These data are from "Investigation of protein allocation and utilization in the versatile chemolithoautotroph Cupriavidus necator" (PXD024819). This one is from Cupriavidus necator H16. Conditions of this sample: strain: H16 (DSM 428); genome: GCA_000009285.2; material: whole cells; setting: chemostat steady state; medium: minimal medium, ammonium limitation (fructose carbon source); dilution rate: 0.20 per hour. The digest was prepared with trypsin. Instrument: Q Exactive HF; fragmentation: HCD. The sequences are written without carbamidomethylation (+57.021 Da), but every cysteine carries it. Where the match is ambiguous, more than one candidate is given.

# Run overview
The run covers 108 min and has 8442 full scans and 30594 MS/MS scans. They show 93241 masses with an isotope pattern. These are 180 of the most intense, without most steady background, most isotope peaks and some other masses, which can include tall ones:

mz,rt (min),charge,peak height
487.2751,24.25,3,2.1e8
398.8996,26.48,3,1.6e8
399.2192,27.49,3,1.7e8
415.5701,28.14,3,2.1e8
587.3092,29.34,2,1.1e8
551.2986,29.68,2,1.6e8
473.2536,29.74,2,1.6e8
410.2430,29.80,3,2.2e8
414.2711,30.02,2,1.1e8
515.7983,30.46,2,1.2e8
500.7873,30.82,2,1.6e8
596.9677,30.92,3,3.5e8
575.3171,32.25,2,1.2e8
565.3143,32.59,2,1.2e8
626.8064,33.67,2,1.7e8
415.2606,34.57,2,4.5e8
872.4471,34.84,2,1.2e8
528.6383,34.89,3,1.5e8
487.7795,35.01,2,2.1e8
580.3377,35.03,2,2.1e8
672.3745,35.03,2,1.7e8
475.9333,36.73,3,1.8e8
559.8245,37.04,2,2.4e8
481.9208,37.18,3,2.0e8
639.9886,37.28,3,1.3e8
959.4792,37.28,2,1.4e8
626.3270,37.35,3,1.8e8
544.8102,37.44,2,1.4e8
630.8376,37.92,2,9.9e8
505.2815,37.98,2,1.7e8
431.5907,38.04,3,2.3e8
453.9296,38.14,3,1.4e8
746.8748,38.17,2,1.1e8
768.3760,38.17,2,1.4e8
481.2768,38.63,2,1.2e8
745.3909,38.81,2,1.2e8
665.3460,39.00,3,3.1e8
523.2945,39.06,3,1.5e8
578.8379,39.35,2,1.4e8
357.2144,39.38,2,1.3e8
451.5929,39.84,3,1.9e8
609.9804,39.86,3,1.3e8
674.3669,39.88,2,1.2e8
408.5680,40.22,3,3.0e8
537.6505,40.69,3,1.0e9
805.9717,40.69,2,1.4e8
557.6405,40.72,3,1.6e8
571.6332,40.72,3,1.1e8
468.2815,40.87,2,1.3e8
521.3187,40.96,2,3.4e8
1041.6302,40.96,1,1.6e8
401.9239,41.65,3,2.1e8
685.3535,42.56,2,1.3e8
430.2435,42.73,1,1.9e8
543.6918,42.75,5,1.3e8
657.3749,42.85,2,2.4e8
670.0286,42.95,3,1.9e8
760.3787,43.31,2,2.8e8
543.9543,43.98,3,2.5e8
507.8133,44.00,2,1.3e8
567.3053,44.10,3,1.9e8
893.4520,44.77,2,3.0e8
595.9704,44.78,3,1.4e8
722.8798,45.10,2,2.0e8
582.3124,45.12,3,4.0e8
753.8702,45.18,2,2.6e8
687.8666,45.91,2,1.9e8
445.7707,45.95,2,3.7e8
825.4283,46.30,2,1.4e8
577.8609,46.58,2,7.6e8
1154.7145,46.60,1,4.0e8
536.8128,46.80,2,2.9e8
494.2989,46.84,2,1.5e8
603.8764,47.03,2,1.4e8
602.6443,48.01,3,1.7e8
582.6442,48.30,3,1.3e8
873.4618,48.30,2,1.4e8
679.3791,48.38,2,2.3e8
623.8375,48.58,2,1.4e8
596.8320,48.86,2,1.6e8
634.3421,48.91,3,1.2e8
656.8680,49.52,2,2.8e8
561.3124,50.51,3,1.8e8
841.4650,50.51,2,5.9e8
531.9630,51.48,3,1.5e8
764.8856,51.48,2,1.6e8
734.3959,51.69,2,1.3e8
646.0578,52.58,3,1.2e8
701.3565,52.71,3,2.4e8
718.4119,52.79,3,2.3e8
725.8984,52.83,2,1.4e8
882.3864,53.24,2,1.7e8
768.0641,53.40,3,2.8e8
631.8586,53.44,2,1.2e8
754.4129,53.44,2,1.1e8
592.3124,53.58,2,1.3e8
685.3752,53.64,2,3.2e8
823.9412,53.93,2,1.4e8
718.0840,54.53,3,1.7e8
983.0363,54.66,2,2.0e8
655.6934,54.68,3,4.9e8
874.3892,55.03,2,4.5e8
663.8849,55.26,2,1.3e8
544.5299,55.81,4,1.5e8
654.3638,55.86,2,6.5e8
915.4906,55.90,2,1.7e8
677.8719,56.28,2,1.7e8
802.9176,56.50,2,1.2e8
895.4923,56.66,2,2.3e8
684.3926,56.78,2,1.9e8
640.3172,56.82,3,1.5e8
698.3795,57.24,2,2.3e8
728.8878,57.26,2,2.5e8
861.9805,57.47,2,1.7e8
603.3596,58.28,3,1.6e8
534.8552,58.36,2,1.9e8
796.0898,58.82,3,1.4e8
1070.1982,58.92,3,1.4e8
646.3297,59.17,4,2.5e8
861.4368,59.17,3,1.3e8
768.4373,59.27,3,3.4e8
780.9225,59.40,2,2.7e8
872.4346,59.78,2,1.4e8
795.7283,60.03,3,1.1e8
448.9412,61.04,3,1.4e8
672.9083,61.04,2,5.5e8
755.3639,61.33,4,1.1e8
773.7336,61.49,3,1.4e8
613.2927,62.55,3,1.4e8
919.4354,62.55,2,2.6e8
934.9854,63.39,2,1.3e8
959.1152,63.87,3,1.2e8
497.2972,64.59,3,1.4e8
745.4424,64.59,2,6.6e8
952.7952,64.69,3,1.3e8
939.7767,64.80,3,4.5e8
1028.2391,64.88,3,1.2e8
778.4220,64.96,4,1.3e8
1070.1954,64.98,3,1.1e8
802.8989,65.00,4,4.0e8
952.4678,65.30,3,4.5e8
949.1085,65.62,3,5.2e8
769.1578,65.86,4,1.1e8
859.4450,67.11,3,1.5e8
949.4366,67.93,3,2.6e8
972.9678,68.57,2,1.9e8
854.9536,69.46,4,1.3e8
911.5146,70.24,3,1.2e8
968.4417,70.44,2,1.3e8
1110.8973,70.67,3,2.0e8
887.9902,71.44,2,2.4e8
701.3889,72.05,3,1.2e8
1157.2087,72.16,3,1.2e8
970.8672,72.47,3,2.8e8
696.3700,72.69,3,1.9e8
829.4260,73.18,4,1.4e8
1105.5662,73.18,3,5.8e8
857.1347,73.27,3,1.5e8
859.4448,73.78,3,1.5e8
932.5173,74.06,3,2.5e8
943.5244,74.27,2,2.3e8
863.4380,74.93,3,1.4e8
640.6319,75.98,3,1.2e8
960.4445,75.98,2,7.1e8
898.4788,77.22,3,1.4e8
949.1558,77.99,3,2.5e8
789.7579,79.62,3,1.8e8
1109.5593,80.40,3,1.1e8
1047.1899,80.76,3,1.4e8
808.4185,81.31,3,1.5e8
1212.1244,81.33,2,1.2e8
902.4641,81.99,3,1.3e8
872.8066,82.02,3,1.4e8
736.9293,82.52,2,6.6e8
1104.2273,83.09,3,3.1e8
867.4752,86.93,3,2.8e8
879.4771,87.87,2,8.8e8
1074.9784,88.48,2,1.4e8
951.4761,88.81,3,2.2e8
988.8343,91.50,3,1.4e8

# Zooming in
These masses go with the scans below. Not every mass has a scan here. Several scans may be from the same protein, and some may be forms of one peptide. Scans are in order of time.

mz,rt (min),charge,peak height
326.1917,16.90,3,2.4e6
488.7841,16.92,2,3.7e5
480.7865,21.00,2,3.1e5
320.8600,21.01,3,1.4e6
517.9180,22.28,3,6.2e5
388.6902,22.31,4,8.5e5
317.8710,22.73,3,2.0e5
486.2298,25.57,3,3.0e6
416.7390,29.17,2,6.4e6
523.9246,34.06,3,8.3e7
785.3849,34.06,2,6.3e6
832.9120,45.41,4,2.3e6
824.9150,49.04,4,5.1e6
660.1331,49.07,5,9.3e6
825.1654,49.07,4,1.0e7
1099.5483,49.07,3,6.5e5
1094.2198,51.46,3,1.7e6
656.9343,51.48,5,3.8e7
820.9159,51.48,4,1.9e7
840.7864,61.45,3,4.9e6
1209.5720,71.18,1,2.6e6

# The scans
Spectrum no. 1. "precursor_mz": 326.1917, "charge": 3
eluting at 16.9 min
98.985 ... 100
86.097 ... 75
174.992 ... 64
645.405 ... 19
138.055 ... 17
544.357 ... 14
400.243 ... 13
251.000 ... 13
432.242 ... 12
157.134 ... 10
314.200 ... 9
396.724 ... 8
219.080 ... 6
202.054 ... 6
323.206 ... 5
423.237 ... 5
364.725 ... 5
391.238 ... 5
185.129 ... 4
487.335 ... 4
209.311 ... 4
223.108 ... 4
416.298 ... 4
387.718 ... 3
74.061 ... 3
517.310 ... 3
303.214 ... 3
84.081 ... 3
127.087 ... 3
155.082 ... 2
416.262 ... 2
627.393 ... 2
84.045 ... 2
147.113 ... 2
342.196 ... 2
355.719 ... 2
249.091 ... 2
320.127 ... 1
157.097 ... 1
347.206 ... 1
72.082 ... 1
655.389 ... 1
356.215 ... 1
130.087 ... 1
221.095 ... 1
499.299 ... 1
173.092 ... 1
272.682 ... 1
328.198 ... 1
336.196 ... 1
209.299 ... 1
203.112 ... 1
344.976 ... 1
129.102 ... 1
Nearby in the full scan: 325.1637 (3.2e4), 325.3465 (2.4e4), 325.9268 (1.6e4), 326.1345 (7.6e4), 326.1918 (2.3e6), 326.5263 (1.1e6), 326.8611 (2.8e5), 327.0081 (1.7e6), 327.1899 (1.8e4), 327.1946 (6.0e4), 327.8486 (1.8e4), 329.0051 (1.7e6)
Peak identities: 147.11 is y1; 74.06 is y1++; 303.21 is y2; 416.30 is y3; 487.34 is y4; 544.36 is y5; 272.68 is y5++; 645.41 is y6; 323.21 is y6++; 396.72 is y7++; 432.24 is y8++; 185.13 is b2; 129.10 is y1-H2O; 130.09 is y1-NH3; 627.39 is y6-H2O; 314.20 is y6-H2O++; 364.73 is y7-CH4SO++; 387.72 is y7-H2O++; 400.24 is y8-CH4SO++; 423.24 is y8-H2O++; 157.13 is a2; 219.08 is int(AM(+15.99)); 221.10 is int(M(+15.99)T-CO); 249.09 is int(M(+15.99)T); 320.13 is int(AM(+15.99)T); 84.08 is imm(K-NH3); 86.10 is imm(L/I)
Sequence: LAM(+15.99)TGAIRK (99%)

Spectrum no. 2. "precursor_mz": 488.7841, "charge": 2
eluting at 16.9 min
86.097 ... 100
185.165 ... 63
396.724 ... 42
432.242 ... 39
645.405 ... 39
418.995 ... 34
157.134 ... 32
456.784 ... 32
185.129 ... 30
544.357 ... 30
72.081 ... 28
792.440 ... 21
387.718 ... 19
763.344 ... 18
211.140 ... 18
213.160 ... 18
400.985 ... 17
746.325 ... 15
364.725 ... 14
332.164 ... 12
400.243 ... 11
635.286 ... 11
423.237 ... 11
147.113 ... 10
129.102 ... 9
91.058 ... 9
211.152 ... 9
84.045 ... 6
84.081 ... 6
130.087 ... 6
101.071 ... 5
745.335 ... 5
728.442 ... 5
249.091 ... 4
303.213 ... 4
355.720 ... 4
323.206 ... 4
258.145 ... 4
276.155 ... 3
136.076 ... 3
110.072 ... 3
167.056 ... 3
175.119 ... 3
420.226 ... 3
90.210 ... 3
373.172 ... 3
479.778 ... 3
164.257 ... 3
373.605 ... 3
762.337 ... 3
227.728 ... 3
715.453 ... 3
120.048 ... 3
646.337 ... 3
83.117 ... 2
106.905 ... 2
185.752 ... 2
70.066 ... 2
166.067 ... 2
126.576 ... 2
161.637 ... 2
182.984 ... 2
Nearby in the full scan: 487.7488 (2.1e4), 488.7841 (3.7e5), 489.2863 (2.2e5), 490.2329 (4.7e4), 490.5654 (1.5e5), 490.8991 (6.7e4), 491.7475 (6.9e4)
The same neutral mass as scan 1, in a different charge state and at about the same time. The peaks in common include that scan's b2, y1, y2, y5, y6, y6++, y7++ and y8++.
Peak identities: 147.11 is y1; 303.21 is y2; 544.36 is y5; 645.41 is y6; 323.21 is y6++; 792.44 is y7; 396.72 is y7++; 432.24 is y8++; 185.13 is b2; 332.16 is b3; 129.10 is y1-H2O; 130.09 is y1-NH3; 728.44 is y7-CH4SO; 364.73 is y7-CH4SO++; 387.72 is y7-H2O++; 400.24 is y8-CH4SO++; 423.24 is y8-H2O++; 157.13 is a2; 456.78 is precursor-CH4SO++; 479.78 is precursor-H2O++; 249.09 is int(M(+15.99)T); 84.08 is imm(K-NH3); 86.10 is imm(L/I)
Sequence: LAM(+15.99)TGAIRK (99%)

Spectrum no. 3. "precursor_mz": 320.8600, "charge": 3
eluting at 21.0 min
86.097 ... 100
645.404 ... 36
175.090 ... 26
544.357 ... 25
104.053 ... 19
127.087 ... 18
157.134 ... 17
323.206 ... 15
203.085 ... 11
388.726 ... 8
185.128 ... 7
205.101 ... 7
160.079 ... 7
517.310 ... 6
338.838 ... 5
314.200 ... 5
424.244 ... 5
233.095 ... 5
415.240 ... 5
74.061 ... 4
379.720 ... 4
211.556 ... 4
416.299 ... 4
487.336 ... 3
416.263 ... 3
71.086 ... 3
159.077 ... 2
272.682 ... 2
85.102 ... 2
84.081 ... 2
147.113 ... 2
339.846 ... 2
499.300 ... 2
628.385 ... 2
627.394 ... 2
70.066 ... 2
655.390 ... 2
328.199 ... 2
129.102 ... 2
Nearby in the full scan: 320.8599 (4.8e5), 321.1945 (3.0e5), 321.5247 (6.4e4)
Relative to scan 1, the neutral mass is about 16.00 Da lighter. The peaks in common include that scan's y1, y1++, y3, y4, y5, y5++, y6 and y6++. Shifted by that mass, divided by the ion's charge: scan 1's y7++ to 388.73, y8++ to 424.24.
Peak identities: 147.11 is y1; 74.06 is y1++; 416.30 is y3; 487.34 is y4; 544.36 is y5; 272.68 is y5++; 645.40 is y6; 323.21 is y6++; 388.73 is y7++; 424.24 is y8++; 185.13 is b2; 129.10 is y1-H2O; 627.39 is y6-H2O; 314.20 is y6-H2O++; 379.72 is y7-H2O++; 415.24 is y8-H2O++; 157.13 is a2; 159.08 is int(TG); 175.09 is int(AM-CO); 203.09 is int(AM); 205.10 is int(MT-CO); 233.10 is int(MT); 84.08 is imm(K-NH3); 86.10 is imm(L/I); 104.05 is imm(M)
Sequence: LAMTGAIRK (99%)

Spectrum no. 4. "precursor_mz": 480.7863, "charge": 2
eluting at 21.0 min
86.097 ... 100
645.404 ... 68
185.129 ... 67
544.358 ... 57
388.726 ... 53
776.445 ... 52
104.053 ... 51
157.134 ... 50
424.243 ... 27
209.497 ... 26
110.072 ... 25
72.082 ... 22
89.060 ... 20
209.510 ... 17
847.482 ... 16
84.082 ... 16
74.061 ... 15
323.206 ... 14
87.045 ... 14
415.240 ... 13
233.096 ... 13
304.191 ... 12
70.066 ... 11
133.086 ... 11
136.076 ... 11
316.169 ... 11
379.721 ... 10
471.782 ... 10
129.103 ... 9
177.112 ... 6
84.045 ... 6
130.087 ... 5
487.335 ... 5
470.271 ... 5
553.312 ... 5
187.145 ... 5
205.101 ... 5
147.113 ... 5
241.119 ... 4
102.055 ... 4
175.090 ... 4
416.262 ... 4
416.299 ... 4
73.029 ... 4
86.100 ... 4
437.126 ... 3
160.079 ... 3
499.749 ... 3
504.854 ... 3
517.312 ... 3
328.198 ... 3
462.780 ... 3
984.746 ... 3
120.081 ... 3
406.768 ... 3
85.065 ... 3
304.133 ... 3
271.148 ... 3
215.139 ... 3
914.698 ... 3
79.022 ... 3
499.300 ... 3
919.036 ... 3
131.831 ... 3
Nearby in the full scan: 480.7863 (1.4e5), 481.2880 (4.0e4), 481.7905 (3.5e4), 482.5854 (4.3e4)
The same neutral mass as scan 3, at another charge and at about the same time. Shared peaks include scan 3's y1, y3, y4, y5, y6, y6++, y7++ and y8++.
Peak identities: 147.11 is y1; 416.30 is y3; 487.34 is y4; 544.36 is y5; 645.40 is y6; 323.21 is y6++; 776.45 is y7; 388.73 is y7++; 847.48 is y8; 424.24 is y8++; 185.13 is b2; 316.17 is b3; 129.10 is y1-H2O; 130.09 is y1-NH3; 379.72 is y7-H2O++; 415.24 is y8-H2O++; 157.13 is a2; 471.78 is precursor-H2O++; 205.10 is int(MT-CO); 233.10 is int(MT); 304.13 is int(AMT); 74.06 is imm(T); 84.08 is imm(K-NH3); 86.10 is imm(L/I); 104.05 is imm(M)
Sequence: LAMTGAIRK (99%)

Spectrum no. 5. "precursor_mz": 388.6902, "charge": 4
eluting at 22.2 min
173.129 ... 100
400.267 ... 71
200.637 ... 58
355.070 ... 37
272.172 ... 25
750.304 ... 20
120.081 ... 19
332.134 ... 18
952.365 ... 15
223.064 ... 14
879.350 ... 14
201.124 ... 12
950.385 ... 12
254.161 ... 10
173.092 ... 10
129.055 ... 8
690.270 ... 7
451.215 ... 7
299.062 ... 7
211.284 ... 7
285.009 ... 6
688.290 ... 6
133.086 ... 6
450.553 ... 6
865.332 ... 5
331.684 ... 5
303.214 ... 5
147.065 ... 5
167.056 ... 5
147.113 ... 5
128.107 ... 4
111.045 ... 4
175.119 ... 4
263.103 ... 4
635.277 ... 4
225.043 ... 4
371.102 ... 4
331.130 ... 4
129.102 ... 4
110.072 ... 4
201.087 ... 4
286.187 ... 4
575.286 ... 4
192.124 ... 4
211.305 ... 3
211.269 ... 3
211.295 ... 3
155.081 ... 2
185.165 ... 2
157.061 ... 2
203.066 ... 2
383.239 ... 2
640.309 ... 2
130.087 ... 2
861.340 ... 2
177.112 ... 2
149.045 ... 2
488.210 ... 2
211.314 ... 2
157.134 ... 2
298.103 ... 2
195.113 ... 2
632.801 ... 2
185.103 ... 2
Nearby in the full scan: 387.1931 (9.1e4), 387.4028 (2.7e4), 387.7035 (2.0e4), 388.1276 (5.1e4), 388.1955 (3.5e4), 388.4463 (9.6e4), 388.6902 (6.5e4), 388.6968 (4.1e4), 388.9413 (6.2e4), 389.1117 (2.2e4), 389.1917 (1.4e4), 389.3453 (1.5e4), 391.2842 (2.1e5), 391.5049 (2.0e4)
Peak identities: 147.11 is y1; 303.21 is y2; 400.27 is y3; 200.64 is y3++; 331.68 is y5++; 575.29 is y9++; 632.80 is y10++; 451.22 is y11+++; 201.12 is b2; 129.10 is y1-H2O; 130.09 is y1-NH3; 286.19 is y2-NH3; 383.24 is y3-NH3; 192.12 is y3-NH3++; 173.13 is a2; 203.07 is int(SD); 254.16 is int(PR); 263.10 is int(FD); 488.21 is int(DRSE); 120.08 is imm(F)
Sequence: SLSDDRSEFDPRK (99%)

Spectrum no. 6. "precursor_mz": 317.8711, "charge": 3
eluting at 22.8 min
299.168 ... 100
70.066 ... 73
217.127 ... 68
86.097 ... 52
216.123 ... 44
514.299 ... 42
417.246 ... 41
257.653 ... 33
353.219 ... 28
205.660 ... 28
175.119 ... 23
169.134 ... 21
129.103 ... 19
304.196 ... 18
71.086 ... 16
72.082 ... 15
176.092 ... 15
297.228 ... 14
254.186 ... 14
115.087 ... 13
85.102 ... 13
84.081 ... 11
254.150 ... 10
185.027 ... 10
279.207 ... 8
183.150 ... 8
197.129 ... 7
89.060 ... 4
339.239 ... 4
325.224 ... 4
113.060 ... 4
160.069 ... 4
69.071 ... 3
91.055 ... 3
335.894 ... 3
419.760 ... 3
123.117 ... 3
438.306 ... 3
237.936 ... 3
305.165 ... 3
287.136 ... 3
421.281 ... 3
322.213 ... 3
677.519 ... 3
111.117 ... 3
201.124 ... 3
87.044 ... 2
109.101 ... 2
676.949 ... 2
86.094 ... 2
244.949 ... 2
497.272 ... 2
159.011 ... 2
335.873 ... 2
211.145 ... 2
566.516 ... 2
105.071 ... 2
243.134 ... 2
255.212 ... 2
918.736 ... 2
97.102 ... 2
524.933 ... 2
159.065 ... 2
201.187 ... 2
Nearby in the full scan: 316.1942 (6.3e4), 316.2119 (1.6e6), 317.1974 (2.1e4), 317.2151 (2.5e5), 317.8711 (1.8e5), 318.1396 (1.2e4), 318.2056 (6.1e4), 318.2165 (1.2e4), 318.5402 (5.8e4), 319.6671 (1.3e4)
Peak identities: 175.12 is y1; 417.25 is y3; 514.30 is y4; 257.65 is y4++; 419.76 is y7++; 339.24 is b3; 438.31 is b4; 287.14 is y2-NH3; 497.27 is y4-NH3; 322.21 is b3-NH3; 421.28 is b4-NH3; 211.15 is b4-NH3++; 325.22 is int(KPV); 70.07 is imm(P); 72.08 is imm(V); 84.08 is imm(K-NH3); 86.10 is imm(L/I)
Sequence: IKPVPLER (99%)

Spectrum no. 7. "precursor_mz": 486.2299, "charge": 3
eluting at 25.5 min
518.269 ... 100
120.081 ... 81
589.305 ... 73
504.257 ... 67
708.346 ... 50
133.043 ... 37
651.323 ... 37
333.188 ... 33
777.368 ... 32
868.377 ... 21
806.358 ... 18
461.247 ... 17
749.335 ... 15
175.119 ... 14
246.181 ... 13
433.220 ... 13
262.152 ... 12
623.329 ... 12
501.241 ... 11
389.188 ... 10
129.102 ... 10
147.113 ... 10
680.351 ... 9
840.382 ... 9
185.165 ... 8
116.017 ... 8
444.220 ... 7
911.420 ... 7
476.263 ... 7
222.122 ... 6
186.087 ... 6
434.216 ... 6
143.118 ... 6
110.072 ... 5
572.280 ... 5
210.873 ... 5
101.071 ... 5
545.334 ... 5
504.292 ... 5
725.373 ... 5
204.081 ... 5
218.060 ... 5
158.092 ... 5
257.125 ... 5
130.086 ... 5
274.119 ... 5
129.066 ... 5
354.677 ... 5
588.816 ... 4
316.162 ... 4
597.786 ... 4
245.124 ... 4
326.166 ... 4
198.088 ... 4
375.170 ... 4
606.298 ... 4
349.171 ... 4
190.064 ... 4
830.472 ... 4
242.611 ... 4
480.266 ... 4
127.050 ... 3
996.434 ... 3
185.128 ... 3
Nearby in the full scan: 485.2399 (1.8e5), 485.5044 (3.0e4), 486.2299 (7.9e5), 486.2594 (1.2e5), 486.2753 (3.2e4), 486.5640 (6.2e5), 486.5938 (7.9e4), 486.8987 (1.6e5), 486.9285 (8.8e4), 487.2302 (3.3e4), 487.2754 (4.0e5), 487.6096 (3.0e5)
Peak identities: 175.12 is y1; 262.15 is y2; 333.19 is y3; 461.25 is y4; 518.27 is y5; 589.31 is y6; 749.34 is y7; 375.17 is y7++; 806.36 is y8; 433.22 is b3; 504.26 is b4; 651.32 is b5; 326.17 is b5++; 708.35 is b6; 354.68 is b6++; 868.38 is b7; 996.43 is b9; 158.09 is y1-NH3; 245.12 is y2-NH3; 316.16 is y3-NH3; 444.22 is y4-NH3; 222.12 is y4-H2O++; 501.24 is y5-NH3; 572.28 is y6-NH3; 476.26 is a4; 623.33 is a5; 680.35 is a6; 840.38 is a7; 129.07 is int(AG); 186.09 is int(GQ); 190.06 is int(GC-CO); 218.06 is int(GC); 257.13 is int(AGQ); 101.07 is imm(Q); 120.08 is imm(F); 133.04 is imm(C(cam))
Sequence: RFEAFGCAGQASR (99%)

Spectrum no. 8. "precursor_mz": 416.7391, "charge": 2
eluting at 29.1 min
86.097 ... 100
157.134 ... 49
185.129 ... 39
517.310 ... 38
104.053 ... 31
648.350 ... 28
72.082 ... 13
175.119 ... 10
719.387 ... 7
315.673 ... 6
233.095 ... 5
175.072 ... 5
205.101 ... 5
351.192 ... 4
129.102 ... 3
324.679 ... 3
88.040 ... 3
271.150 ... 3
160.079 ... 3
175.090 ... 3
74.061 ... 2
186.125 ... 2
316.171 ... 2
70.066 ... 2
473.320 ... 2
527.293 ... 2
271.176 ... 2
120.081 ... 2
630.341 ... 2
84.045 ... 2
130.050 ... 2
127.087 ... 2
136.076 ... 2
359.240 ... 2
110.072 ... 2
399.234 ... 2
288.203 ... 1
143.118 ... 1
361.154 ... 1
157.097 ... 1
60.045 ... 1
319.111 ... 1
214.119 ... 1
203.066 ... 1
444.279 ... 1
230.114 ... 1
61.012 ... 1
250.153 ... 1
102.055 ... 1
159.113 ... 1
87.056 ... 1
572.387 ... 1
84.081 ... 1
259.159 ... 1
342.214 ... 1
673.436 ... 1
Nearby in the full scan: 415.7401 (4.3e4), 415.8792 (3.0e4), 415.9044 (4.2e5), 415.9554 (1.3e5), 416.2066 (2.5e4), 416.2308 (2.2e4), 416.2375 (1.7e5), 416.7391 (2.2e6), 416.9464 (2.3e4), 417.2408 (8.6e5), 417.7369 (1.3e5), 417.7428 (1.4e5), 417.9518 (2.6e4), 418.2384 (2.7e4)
Relative to scan 4, this peptide measures about 128.09 Da lighter. Shared peaks include that scan's b2 and b3. Moved by the same mass, divided by the ion's charge: scan 4's y3 to 288.20 (y2 here), y4 to 359.24 (y3 here), y6 to 517.31 (y5 here), y6++ to 259.16 (y5++ here), y7 to 648.35 (y6 here).
Peak identities: 175.12 is y1; 288.20 is y2; 359.24 is y3; 517.31 is y5; 259.16 is y5++; 648.35 is y6; 324.68 is y6++; 719.39 is y7; 185.13 is b2; 316.17 is b3; 271.18 is y2-NH3; 342.21 is y3-NH3; 399.23 is y4-NH3; 250.15 is y5-H2O++; 630.34 is y6-H2O; 315.67 is y6-H2O++; 351.19 is y7-H2O++; 157.13 is a2; 205.10 is int(MT-CO); 230.11 is int(TGA); 233.10 is int(MT); 361.15 is int(AMTG); 74.06 is imm(T); 86.10 is imm(L/I); 104.05 is imm(M)
Sequence: LAMTGAIR (98%)

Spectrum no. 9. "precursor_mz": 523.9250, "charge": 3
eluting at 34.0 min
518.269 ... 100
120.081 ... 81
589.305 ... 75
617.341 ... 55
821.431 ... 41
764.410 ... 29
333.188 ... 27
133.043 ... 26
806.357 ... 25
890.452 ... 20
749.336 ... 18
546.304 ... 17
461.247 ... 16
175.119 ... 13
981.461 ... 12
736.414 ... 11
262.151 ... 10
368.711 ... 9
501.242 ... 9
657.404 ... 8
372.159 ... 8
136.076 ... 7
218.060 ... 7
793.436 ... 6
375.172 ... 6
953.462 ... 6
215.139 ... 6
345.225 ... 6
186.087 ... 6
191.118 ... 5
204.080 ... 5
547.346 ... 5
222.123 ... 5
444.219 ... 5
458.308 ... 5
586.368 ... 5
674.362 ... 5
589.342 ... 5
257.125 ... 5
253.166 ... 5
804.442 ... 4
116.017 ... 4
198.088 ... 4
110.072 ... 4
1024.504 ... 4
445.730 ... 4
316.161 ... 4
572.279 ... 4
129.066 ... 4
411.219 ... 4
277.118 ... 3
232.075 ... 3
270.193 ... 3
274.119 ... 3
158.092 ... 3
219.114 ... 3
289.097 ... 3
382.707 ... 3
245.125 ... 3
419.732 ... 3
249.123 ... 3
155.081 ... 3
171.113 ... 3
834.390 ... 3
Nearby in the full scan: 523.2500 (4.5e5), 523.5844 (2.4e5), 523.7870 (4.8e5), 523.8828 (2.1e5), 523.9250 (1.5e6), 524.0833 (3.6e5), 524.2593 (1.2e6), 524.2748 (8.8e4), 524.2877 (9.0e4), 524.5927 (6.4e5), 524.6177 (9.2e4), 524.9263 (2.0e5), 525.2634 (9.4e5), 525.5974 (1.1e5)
Compared with scan 7, this peptide measures about 113.09 Da heavier. Recurring here: scan 7's y2, y3, y4, y5, y6, y7, y7++ and y8. Moved by the same mass, divided by the ion's charge: that scan's b3 to 546.30 (b4 here), b4 to 617.34 (b5 here), b5 to 764.41 (b6 here), b5++ to 382.71 (b6++ here), b6 to 821.43 (b7 here).
Peak identities: 175.12 is y1; 262.15 is y2; 333.19 is y3; 461.25 is y4; 518.27 is y5; 589.31 is y6; 749.34 is y7; 375.17 is y7++; 806.36 is y8; 270.19 is b2; 546.30 is b4; 617.34 is b5; 764.41 is b6; 382.71 is b6++; 821.43 is b7; 411.22 is b7++; 981.46 is b8; 158.09 is y1-NH3; 245.13 is y2-NH3; 316.16 is y3-NH3; 444.22 is y4-NH3; 222.12 is y4-H2O++; 501.24 is y5-NH3; 572.28 is y6-NH3; 253.17 is b2-NH3; 589.34 is a5; 736.41 is a6; 793.44 is a7; 953.46 is a8; 129.07 is int(AG); 186.09 is int(GQ); 191.12 is int(AF-CO); 204.08 is int(CA-CO); 218.06 is int(GC); 219.11 is int(AF); 232.08 is int(CA); 249.12 is int(FE-CO); 257.13 is int(AGQ); 277.12 is int(FE); 289.10 is int(GCA); 120.08 is imm(F); 133.04 is imm(C(cam))
Sequence: LRFEAFGCAGQASR (99%)
Probable second peptide in the scan: EIM(+15.99)AQLGIR, 2+, precursor 523.79. Ions: 345.23 is y3; 458.31 is y4; 586.37 is y5; 657.40 is y6; 804.44 is y7

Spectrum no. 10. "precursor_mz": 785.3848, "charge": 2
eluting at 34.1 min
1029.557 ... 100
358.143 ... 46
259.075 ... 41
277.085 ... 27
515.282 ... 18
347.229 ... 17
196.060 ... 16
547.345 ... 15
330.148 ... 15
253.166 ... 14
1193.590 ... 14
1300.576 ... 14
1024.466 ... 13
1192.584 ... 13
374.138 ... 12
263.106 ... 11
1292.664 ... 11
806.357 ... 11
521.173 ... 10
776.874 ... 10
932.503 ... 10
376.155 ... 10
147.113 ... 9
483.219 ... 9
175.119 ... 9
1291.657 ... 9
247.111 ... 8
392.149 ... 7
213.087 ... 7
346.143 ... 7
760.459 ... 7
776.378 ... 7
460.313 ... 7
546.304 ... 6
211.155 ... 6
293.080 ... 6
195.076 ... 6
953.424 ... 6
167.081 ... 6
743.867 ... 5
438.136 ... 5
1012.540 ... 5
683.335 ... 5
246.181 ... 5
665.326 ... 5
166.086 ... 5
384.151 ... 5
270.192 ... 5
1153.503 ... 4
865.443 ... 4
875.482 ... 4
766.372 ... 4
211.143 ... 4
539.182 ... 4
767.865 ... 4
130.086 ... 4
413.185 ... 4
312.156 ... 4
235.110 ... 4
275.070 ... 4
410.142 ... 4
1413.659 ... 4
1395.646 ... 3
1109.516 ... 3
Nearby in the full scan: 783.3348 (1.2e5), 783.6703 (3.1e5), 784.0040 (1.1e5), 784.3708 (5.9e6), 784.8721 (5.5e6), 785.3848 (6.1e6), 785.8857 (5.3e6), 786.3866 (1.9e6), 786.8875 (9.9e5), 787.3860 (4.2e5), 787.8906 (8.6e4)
Same neutral mass as scan 9, in a different charge state and at about the same time. The peaks in common include scan 9's b2, b4, y1 and y8.
Peak identities: 175.12 is y1; 806.36 is y8; 953.42 is y9; 1024.47 is y10; 1153.50 is y11; 1300.58 is y12; 270.19 is b2; 546.30 is b4; 1109.52 is b10; 1395.65 is b13; 253.17 is b2-NH3; 776.38 is precursor-H2O++; 776.87 is precursor-NH3++
Sequence: LRFEAFGCAGQASR (99%)

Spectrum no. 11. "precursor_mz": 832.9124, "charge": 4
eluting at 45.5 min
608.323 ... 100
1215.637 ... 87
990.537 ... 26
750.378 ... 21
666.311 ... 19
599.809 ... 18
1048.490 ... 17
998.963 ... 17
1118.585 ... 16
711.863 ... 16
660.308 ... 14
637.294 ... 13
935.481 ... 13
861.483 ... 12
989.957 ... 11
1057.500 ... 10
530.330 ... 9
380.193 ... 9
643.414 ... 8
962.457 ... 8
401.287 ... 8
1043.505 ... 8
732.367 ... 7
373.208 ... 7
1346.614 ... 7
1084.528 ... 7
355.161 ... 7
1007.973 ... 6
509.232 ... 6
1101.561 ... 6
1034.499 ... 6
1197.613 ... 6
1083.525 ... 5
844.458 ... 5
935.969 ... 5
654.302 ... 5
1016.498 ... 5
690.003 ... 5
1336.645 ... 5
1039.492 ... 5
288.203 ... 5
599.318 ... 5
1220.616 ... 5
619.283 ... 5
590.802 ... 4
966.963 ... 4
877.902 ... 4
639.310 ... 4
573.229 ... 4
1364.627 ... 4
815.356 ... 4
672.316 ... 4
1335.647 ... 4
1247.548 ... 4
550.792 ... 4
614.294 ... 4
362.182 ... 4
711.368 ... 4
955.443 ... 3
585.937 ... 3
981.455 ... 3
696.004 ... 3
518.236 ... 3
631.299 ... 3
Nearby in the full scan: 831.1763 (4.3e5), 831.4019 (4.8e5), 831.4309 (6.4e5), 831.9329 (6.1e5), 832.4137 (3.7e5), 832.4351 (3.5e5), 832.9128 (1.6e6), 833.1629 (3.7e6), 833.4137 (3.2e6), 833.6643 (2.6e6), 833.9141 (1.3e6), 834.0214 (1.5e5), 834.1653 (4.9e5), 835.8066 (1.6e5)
Peak identities: 288.20 is y2; 401.29 is y3; 530.33 is y4; 643.41 is y5; 861.48 is y6; 1118.59 is y8; 1215.64 is y9; 608.32 is y9++; 380.19 is b3; 509.23 is b4; 637.29 is b5; 750.38 is b6; 962.46 is b8; 614.29 is b16+++; 1007.97 is b18++; 672.32 is b18+++; 1057.50 is b19++; 844.46 is y6-NH3; 1101.56 is y8-NH3; 550.79 is y8-H2O++; 599.32 is y9-H2O++; 599.81 is y9-NH3++; 362.18 is b3-H2O; 619.28 is b5-H2O; 732.37 is b6-H2O; 955.44 is b17-H2O++; 998.96 is b18-H2O++; 1048.49 is b19-H2O++; 355.16 is int(PQE); 573.23 is int(PQEW(+31.99)); 815.36 is int(PQEW(+31.99)LE)
Sequence: EIHEQIPDTHLVM(+15.99)HGSSSVPQEW(+31.99)LEIIR (90%)

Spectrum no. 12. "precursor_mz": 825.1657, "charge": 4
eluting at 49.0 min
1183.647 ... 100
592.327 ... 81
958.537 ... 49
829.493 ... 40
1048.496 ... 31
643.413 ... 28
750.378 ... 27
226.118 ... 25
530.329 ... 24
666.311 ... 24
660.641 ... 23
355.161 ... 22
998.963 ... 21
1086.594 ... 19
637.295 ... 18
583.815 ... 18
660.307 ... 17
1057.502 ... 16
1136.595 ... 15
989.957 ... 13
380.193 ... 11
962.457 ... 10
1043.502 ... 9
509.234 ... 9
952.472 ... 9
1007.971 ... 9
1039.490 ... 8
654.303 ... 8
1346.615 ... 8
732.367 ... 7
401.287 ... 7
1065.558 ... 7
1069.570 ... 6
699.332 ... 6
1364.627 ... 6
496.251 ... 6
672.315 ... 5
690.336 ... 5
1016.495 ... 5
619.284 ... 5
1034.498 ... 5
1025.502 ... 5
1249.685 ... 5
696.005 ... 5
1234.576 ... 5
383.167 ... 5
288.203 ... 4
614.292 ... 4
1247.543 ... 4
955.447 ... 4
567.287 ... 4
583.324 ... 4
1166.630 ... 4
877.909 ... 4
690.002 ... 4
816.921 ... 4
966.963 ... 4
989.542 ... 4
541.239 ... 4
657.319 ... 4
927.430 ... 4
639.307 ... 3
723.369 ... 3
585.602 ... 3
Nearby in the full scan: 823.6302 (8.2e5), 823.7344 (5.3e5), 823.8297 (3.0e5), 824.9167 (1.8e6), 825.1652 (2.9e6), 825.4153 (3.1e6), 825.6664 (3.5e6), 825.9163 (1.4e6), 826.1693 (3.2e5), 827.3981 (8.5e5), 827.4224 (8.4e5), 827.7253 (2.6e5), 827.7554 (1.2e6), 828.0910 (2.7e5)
Peak identities: 288.20 is y2; 401.29 is y3; 530.33 is y4; 643.41 is y5; 829.49 is y6; 958.54 is y7; 1086.59 is y8; 1183.65 is y9; 592.33 is y9++; 380.19 is b3; 509.23 is b4; 637.30 is b5; 750.38 is b6; 962.46 is b8; 614.29 is b16+++; 1007.97 is b18++; 672.32 is b18+++; 1057.50 is b19++; 1234.58 is b22++; 1069.57 is y8-NH3; 1166.63 is y9-NH3; 583.32 is y9-H2O++; 583.82 is y9-NH3++; 619.28 is b5-H2O; 732.37 is b6-H2O; 955.45 is b17-H2O++; 998.96 is b18-H2O++; 1048.50 is b19-H2O++; 226.12 is int(PQ); 355.16 is int(PQE); 541.24 is int(PQEW)
Sequence: EIHEQIPDTHLVM(+15.99)HGSSSVPQEWLEIIR at M+1 (99%)

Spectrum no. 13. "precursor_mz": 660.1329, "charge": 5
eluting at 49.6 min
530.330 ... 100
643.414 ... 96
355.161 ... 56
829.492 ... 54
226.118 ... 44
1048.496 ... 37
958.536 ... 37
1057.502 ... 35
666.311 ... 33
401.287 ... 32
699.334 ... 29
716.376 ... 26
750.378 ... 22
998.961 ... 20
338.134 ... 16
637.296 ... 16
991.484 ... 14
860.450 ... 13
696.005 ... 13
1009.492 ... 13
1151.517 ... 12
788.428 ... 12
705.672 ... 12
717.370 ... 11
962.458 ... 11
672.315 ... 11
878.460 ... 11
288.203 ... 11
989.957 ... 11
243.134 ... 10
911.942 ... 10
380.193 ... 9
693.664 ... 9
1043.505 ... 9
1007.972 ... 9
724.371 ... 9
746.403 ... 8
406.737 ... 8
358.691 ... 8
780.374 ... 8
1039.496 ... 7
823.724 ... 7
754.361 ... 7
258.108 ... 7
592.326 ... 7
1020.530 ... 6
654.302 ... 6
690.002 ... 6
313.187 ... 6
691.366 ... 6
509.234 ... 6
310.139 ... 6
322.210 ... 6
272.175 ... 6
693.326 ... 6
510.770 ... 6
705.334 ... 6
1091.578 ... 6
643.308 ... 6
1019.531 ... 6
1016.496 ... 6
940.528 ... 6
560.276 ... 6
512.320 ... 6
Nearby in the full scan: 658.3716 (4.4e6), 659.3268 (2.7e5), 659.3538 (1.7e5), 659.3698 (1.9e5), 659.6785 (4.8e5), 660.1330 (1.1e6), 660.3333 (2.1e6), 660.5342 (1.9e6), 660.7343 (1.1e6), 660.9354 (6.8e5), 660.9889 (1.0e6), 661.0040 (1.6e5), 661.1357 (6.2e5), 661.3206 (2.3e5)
Against scan 11, this peptide measures about 31.99 Da lighter. Recurring here: that scan's b8, b18++, b18+++, b19++, y2, y3, y4 and y5. Moved by the same mass, divided by the ion's charge: that scan's y6 to 829.49, y9++ to 592.33.
Peak identities: 288.20 is y2; 401.29 is y3; 530.33 is y4; 643.41 is y5; 322.21 is y5++; 829.49 is y6; 958.54 is y7; 592.33 is y9++; 243.13 is b2; 380.19 is b3; 509.23 is b4; 637.30 is b5; 750.38 is b6; 962.46 is b8; 780.37 is b13++; 643.31 is b17+++; 1007.97 is b18++; 672.32 is b18+++; 1057.50 is b19++; 705.33 is b19+++; 512.32 is y4-H2O; 406.74 is y6-NH3++; 940.53 is y7-H2O; 860.45 is y15-H2O++; 998.96 is b18-H2O++; 1048.50 is b19-H2O++; 226.12 is int(PQ); 258.11 is int(EQ); 355.16 is int(PQE); 705.67 is b19+++ isotope
Sequence: EIHEQIPDTHLVM(+15.99)HGSSSVPQEWLEIIR (99%)

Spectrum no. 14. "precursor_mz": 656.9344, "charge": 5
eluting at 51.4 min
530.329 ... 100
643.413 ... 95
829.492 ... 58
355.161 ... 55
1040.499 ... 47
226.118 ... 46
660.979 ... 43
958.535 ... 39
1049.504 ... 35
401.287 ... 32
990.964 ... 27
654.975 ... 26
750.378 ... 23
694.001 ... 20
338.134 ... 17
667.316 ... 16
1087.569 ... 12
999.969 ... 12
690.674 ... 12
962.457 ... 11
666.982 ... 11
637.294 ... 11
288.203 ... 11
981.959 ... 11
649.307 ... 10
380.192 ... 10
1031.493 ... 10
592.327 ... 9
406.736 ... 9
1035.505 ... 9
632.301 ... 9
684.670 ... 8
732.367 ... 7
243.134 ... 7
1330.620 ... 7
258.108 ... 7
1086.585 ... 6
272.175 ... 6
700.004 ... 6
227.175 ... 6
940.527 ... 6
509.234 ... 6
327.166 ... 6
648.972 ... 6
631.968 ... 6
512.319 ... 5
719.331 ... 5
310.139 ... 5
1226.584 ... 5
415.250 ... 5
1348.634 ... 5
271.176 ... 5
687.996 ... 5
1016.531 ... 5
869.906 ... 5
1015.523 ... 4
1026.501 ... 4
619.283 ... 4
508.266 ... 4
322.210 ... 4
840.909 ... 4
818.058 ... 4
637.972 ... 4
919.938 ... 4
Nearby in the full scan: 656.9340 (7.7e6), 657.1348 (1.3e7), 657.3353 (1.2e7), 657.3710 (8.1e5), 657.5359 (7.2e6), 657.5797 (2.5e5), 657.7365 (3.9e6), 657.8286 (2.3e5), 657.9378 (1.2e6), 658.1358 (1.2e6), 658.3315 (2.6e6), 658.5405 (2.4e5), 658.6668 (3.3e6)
Relative to scan 13, this peptide measures about 15.99 Da lighter. Recurring here: that scan's y2, y3, y4, y5, y5++, y6, y7 and y9++. Shifted by that mass, divided by the ion's charge: scan 13's b17+++ to 637.97, b18++ to 999.97, b18+++ to 666.98, b19++ to 1049.50, b19+++ to 700.00.
Peak identities: 288.20 is y2; 401.29 is y3; 530.33 is y4; 643.41 is y5; 322.21 is y5++; 829.49 is y6; 415.25 is y6++; 958.54 is y7; 1086.59 is y8; 592.33 is y9++; 243.13 is b2; 380.19 is b3; 509.23 is b4; 637.29 is b5; 750.38 is b6; 962.46 is b8; 840.91 is b14++; 637.97 is b17+++; 999.97 is b18++; 666.98 is b18+++; 1049.50 is b19++; 700.00 is b19+++; 1226.58 is b22++; 818.06 is b22+++; 271.18 is y2-NH3; 512.32 is y4-H2O; 406.74 is y6-NH3++; 940.53 is y7-H2O; 619.28 is b5-H2O; 990.96 is b18-H2O++; 1040.50 is b19-H2O++; 226.12 is int(PQ); 227.18 is int(II); 258.11 is int(EQ); 355.16 is int(PQE); 667.32 is b18+++ isotope
Sequence: EIHEQIPDTHLVMHGSSSVPQEWLEIIR (99%)

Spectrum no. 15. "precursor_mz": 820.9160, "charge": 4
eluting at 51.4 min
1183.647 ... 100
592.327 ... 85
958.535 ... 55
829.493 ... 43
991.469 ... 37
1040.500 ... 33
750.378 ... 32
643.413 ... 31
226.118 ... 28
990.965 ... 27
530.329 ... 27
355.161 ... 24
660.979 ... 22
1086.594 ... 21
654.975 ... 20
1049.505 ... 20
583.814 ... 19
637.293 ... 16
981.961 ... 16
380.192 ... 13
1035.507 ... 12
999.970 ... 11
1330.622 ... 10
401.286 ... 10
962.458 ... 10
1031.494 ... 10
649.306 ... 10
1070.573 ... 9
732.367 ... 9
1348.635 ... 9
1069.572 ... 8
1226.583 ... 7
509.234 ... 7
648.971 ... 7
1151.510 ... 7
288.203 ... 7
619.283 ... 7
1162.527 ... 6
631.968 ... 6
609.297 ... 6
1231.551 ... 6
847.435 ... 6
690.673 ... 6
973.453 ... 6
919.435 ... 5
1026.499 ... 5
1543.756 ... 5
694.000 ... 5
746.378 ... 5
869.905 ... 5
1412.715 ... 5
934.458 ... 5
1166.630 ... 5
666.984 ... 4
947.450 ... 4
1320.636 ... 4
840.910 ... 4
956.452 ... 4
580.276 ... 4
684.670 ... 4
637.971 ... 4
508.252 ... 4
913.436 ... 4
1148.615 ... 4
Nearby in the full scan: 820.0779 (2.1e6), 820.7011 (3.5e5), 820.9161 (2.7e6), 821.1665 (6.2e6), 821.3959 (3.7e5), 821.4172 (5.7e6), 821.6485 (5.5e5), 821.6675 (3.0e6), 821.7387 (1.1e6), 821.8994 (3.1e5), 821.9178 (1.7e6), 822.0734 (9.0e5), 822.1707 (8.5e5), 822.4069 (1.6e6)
Same neutral mass as scan 14, at another charge and at about the same time. The peaks in common include scan 14's y2, y3, y4, y5, y6, y7, y8 and y9++.
Peak identities: 288.20 is y2; 401.29 is y3; 530.33 is y4; 643.41 is y5; 829.49 is y6; 958.54 is y7; 1086.59 is y8; 1183.65 is y9; 592.33 is y9++; 380.19 is b3; 509.23 is b4; 637.29 is b5; 750.38 is b6; 847.44 is b7; 962.46 is b8; 1412.72 is b12; 1543.76 is b13; 840.91 is b14++; 956.45 is b17++; 637.97 is b17+++; 999.97 is b18++; 666.98 is b18+++; 1049.51 is b19++; 1226.58 is b22++; 1069.57 is y8-NH3; 1166.63 is y9-NH3; 583.81 is y9-NH3++; 619.28 is b5-H2O; 947.45 is b17-H2O++; 990.97 is b18-H2O++; 1040.50 is b19-H2O++; 609.30 is a5; 934.46 is a8; 226.12 is int(PQ); 355.16 is int(PQE); 508.25 is int(IHEQ); 991.47 is b18-H2O++ isotope; 1070.57 is y8-NH3 isotope
Sequence: EIHEQIPDTHLVMHGSSSVPQEWLEIIR (99%)

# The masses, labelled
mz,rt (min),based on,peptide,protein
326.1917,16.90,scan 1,LAM(+15.99)TGAIRK,cbbAC (or a close relative)
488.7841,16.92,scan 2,LAM(+15.99)TGAIRK,cbbAC (or a close relative)
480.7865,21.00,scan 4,LAMTGAIRK,cbbAC (or a close relative)
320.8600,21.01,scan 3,LAMTGAIRK,cbbAC (or a close relative)
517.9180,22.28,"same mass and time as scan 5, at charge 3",SLSDDRSEFDPRK,cbbAC
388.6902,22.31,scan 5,SLSDDRSEFDPRK,cbbAC
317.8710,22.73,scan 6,IKPVPLER,cbbAC
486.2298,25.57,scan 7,RFEAFGCAGQASR,cbbAC
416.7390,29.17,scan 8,LAMTGAIR,cbbAC (or a close relative)
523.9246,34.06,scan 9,LRFEAFGCAGQASR,cbbAC
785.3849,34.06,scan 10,LRFEAFGCAGQASR,cbbAC
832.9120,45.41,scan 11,EIHEQIPDTHLVM(+15.99)HGSSSVPQEW(+31.99)LEIIR,cbbAC (or a close relative)
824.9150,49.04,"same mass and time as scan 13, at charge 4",EIHEQIPDTHLVM(+15.99)HGSSSVPQEWLEIIR,cbbAC (or a close relative)
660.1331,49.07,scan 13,EIHEQIPDTHLVM(+15.99)HGSSSVPQEWLEIIR,cbbAC (or a close relative)
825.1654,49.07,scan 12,EIHEQIPDTHLVM(+15.99)HGSSSVPQEWLEIIR at M+1,cbbAC (or a close relative)
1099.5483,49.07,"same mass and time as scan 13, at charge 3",EIHEQIPDTHLVM(+15.99)HGSSSVPQEWLEIIR,cbbAC (or a close relative)
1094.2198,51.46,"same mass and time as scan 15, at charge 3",EIHEQIPDTHLVMHGSSSVPQEWLEIIR,cbbAC (or a close relative)
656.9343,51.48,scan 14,EIHEQIPDTHLVMHGSSSVPQEWLEIIR,cbbAC (or a close relative)
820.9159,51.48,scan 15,EIHEQIPDTHLVMHGSSSVPQEWLEIIR,cbbAC (or a close relative)
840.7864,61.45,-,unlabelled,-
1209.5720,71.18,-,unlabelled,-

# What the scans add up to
- Scans 1, 2, 3, 4, 5, 6, 7, 8, 9, 10, 11, 12, 13, 14 and 15: 7 peptides of Fructose-bisphosphate aldolase, chromosomal (cbbAC, Q59100). These scans cover residues 219-246, 282-303 and 318-339 of its 345 residues. 3 of the peptides could also come from a close relative.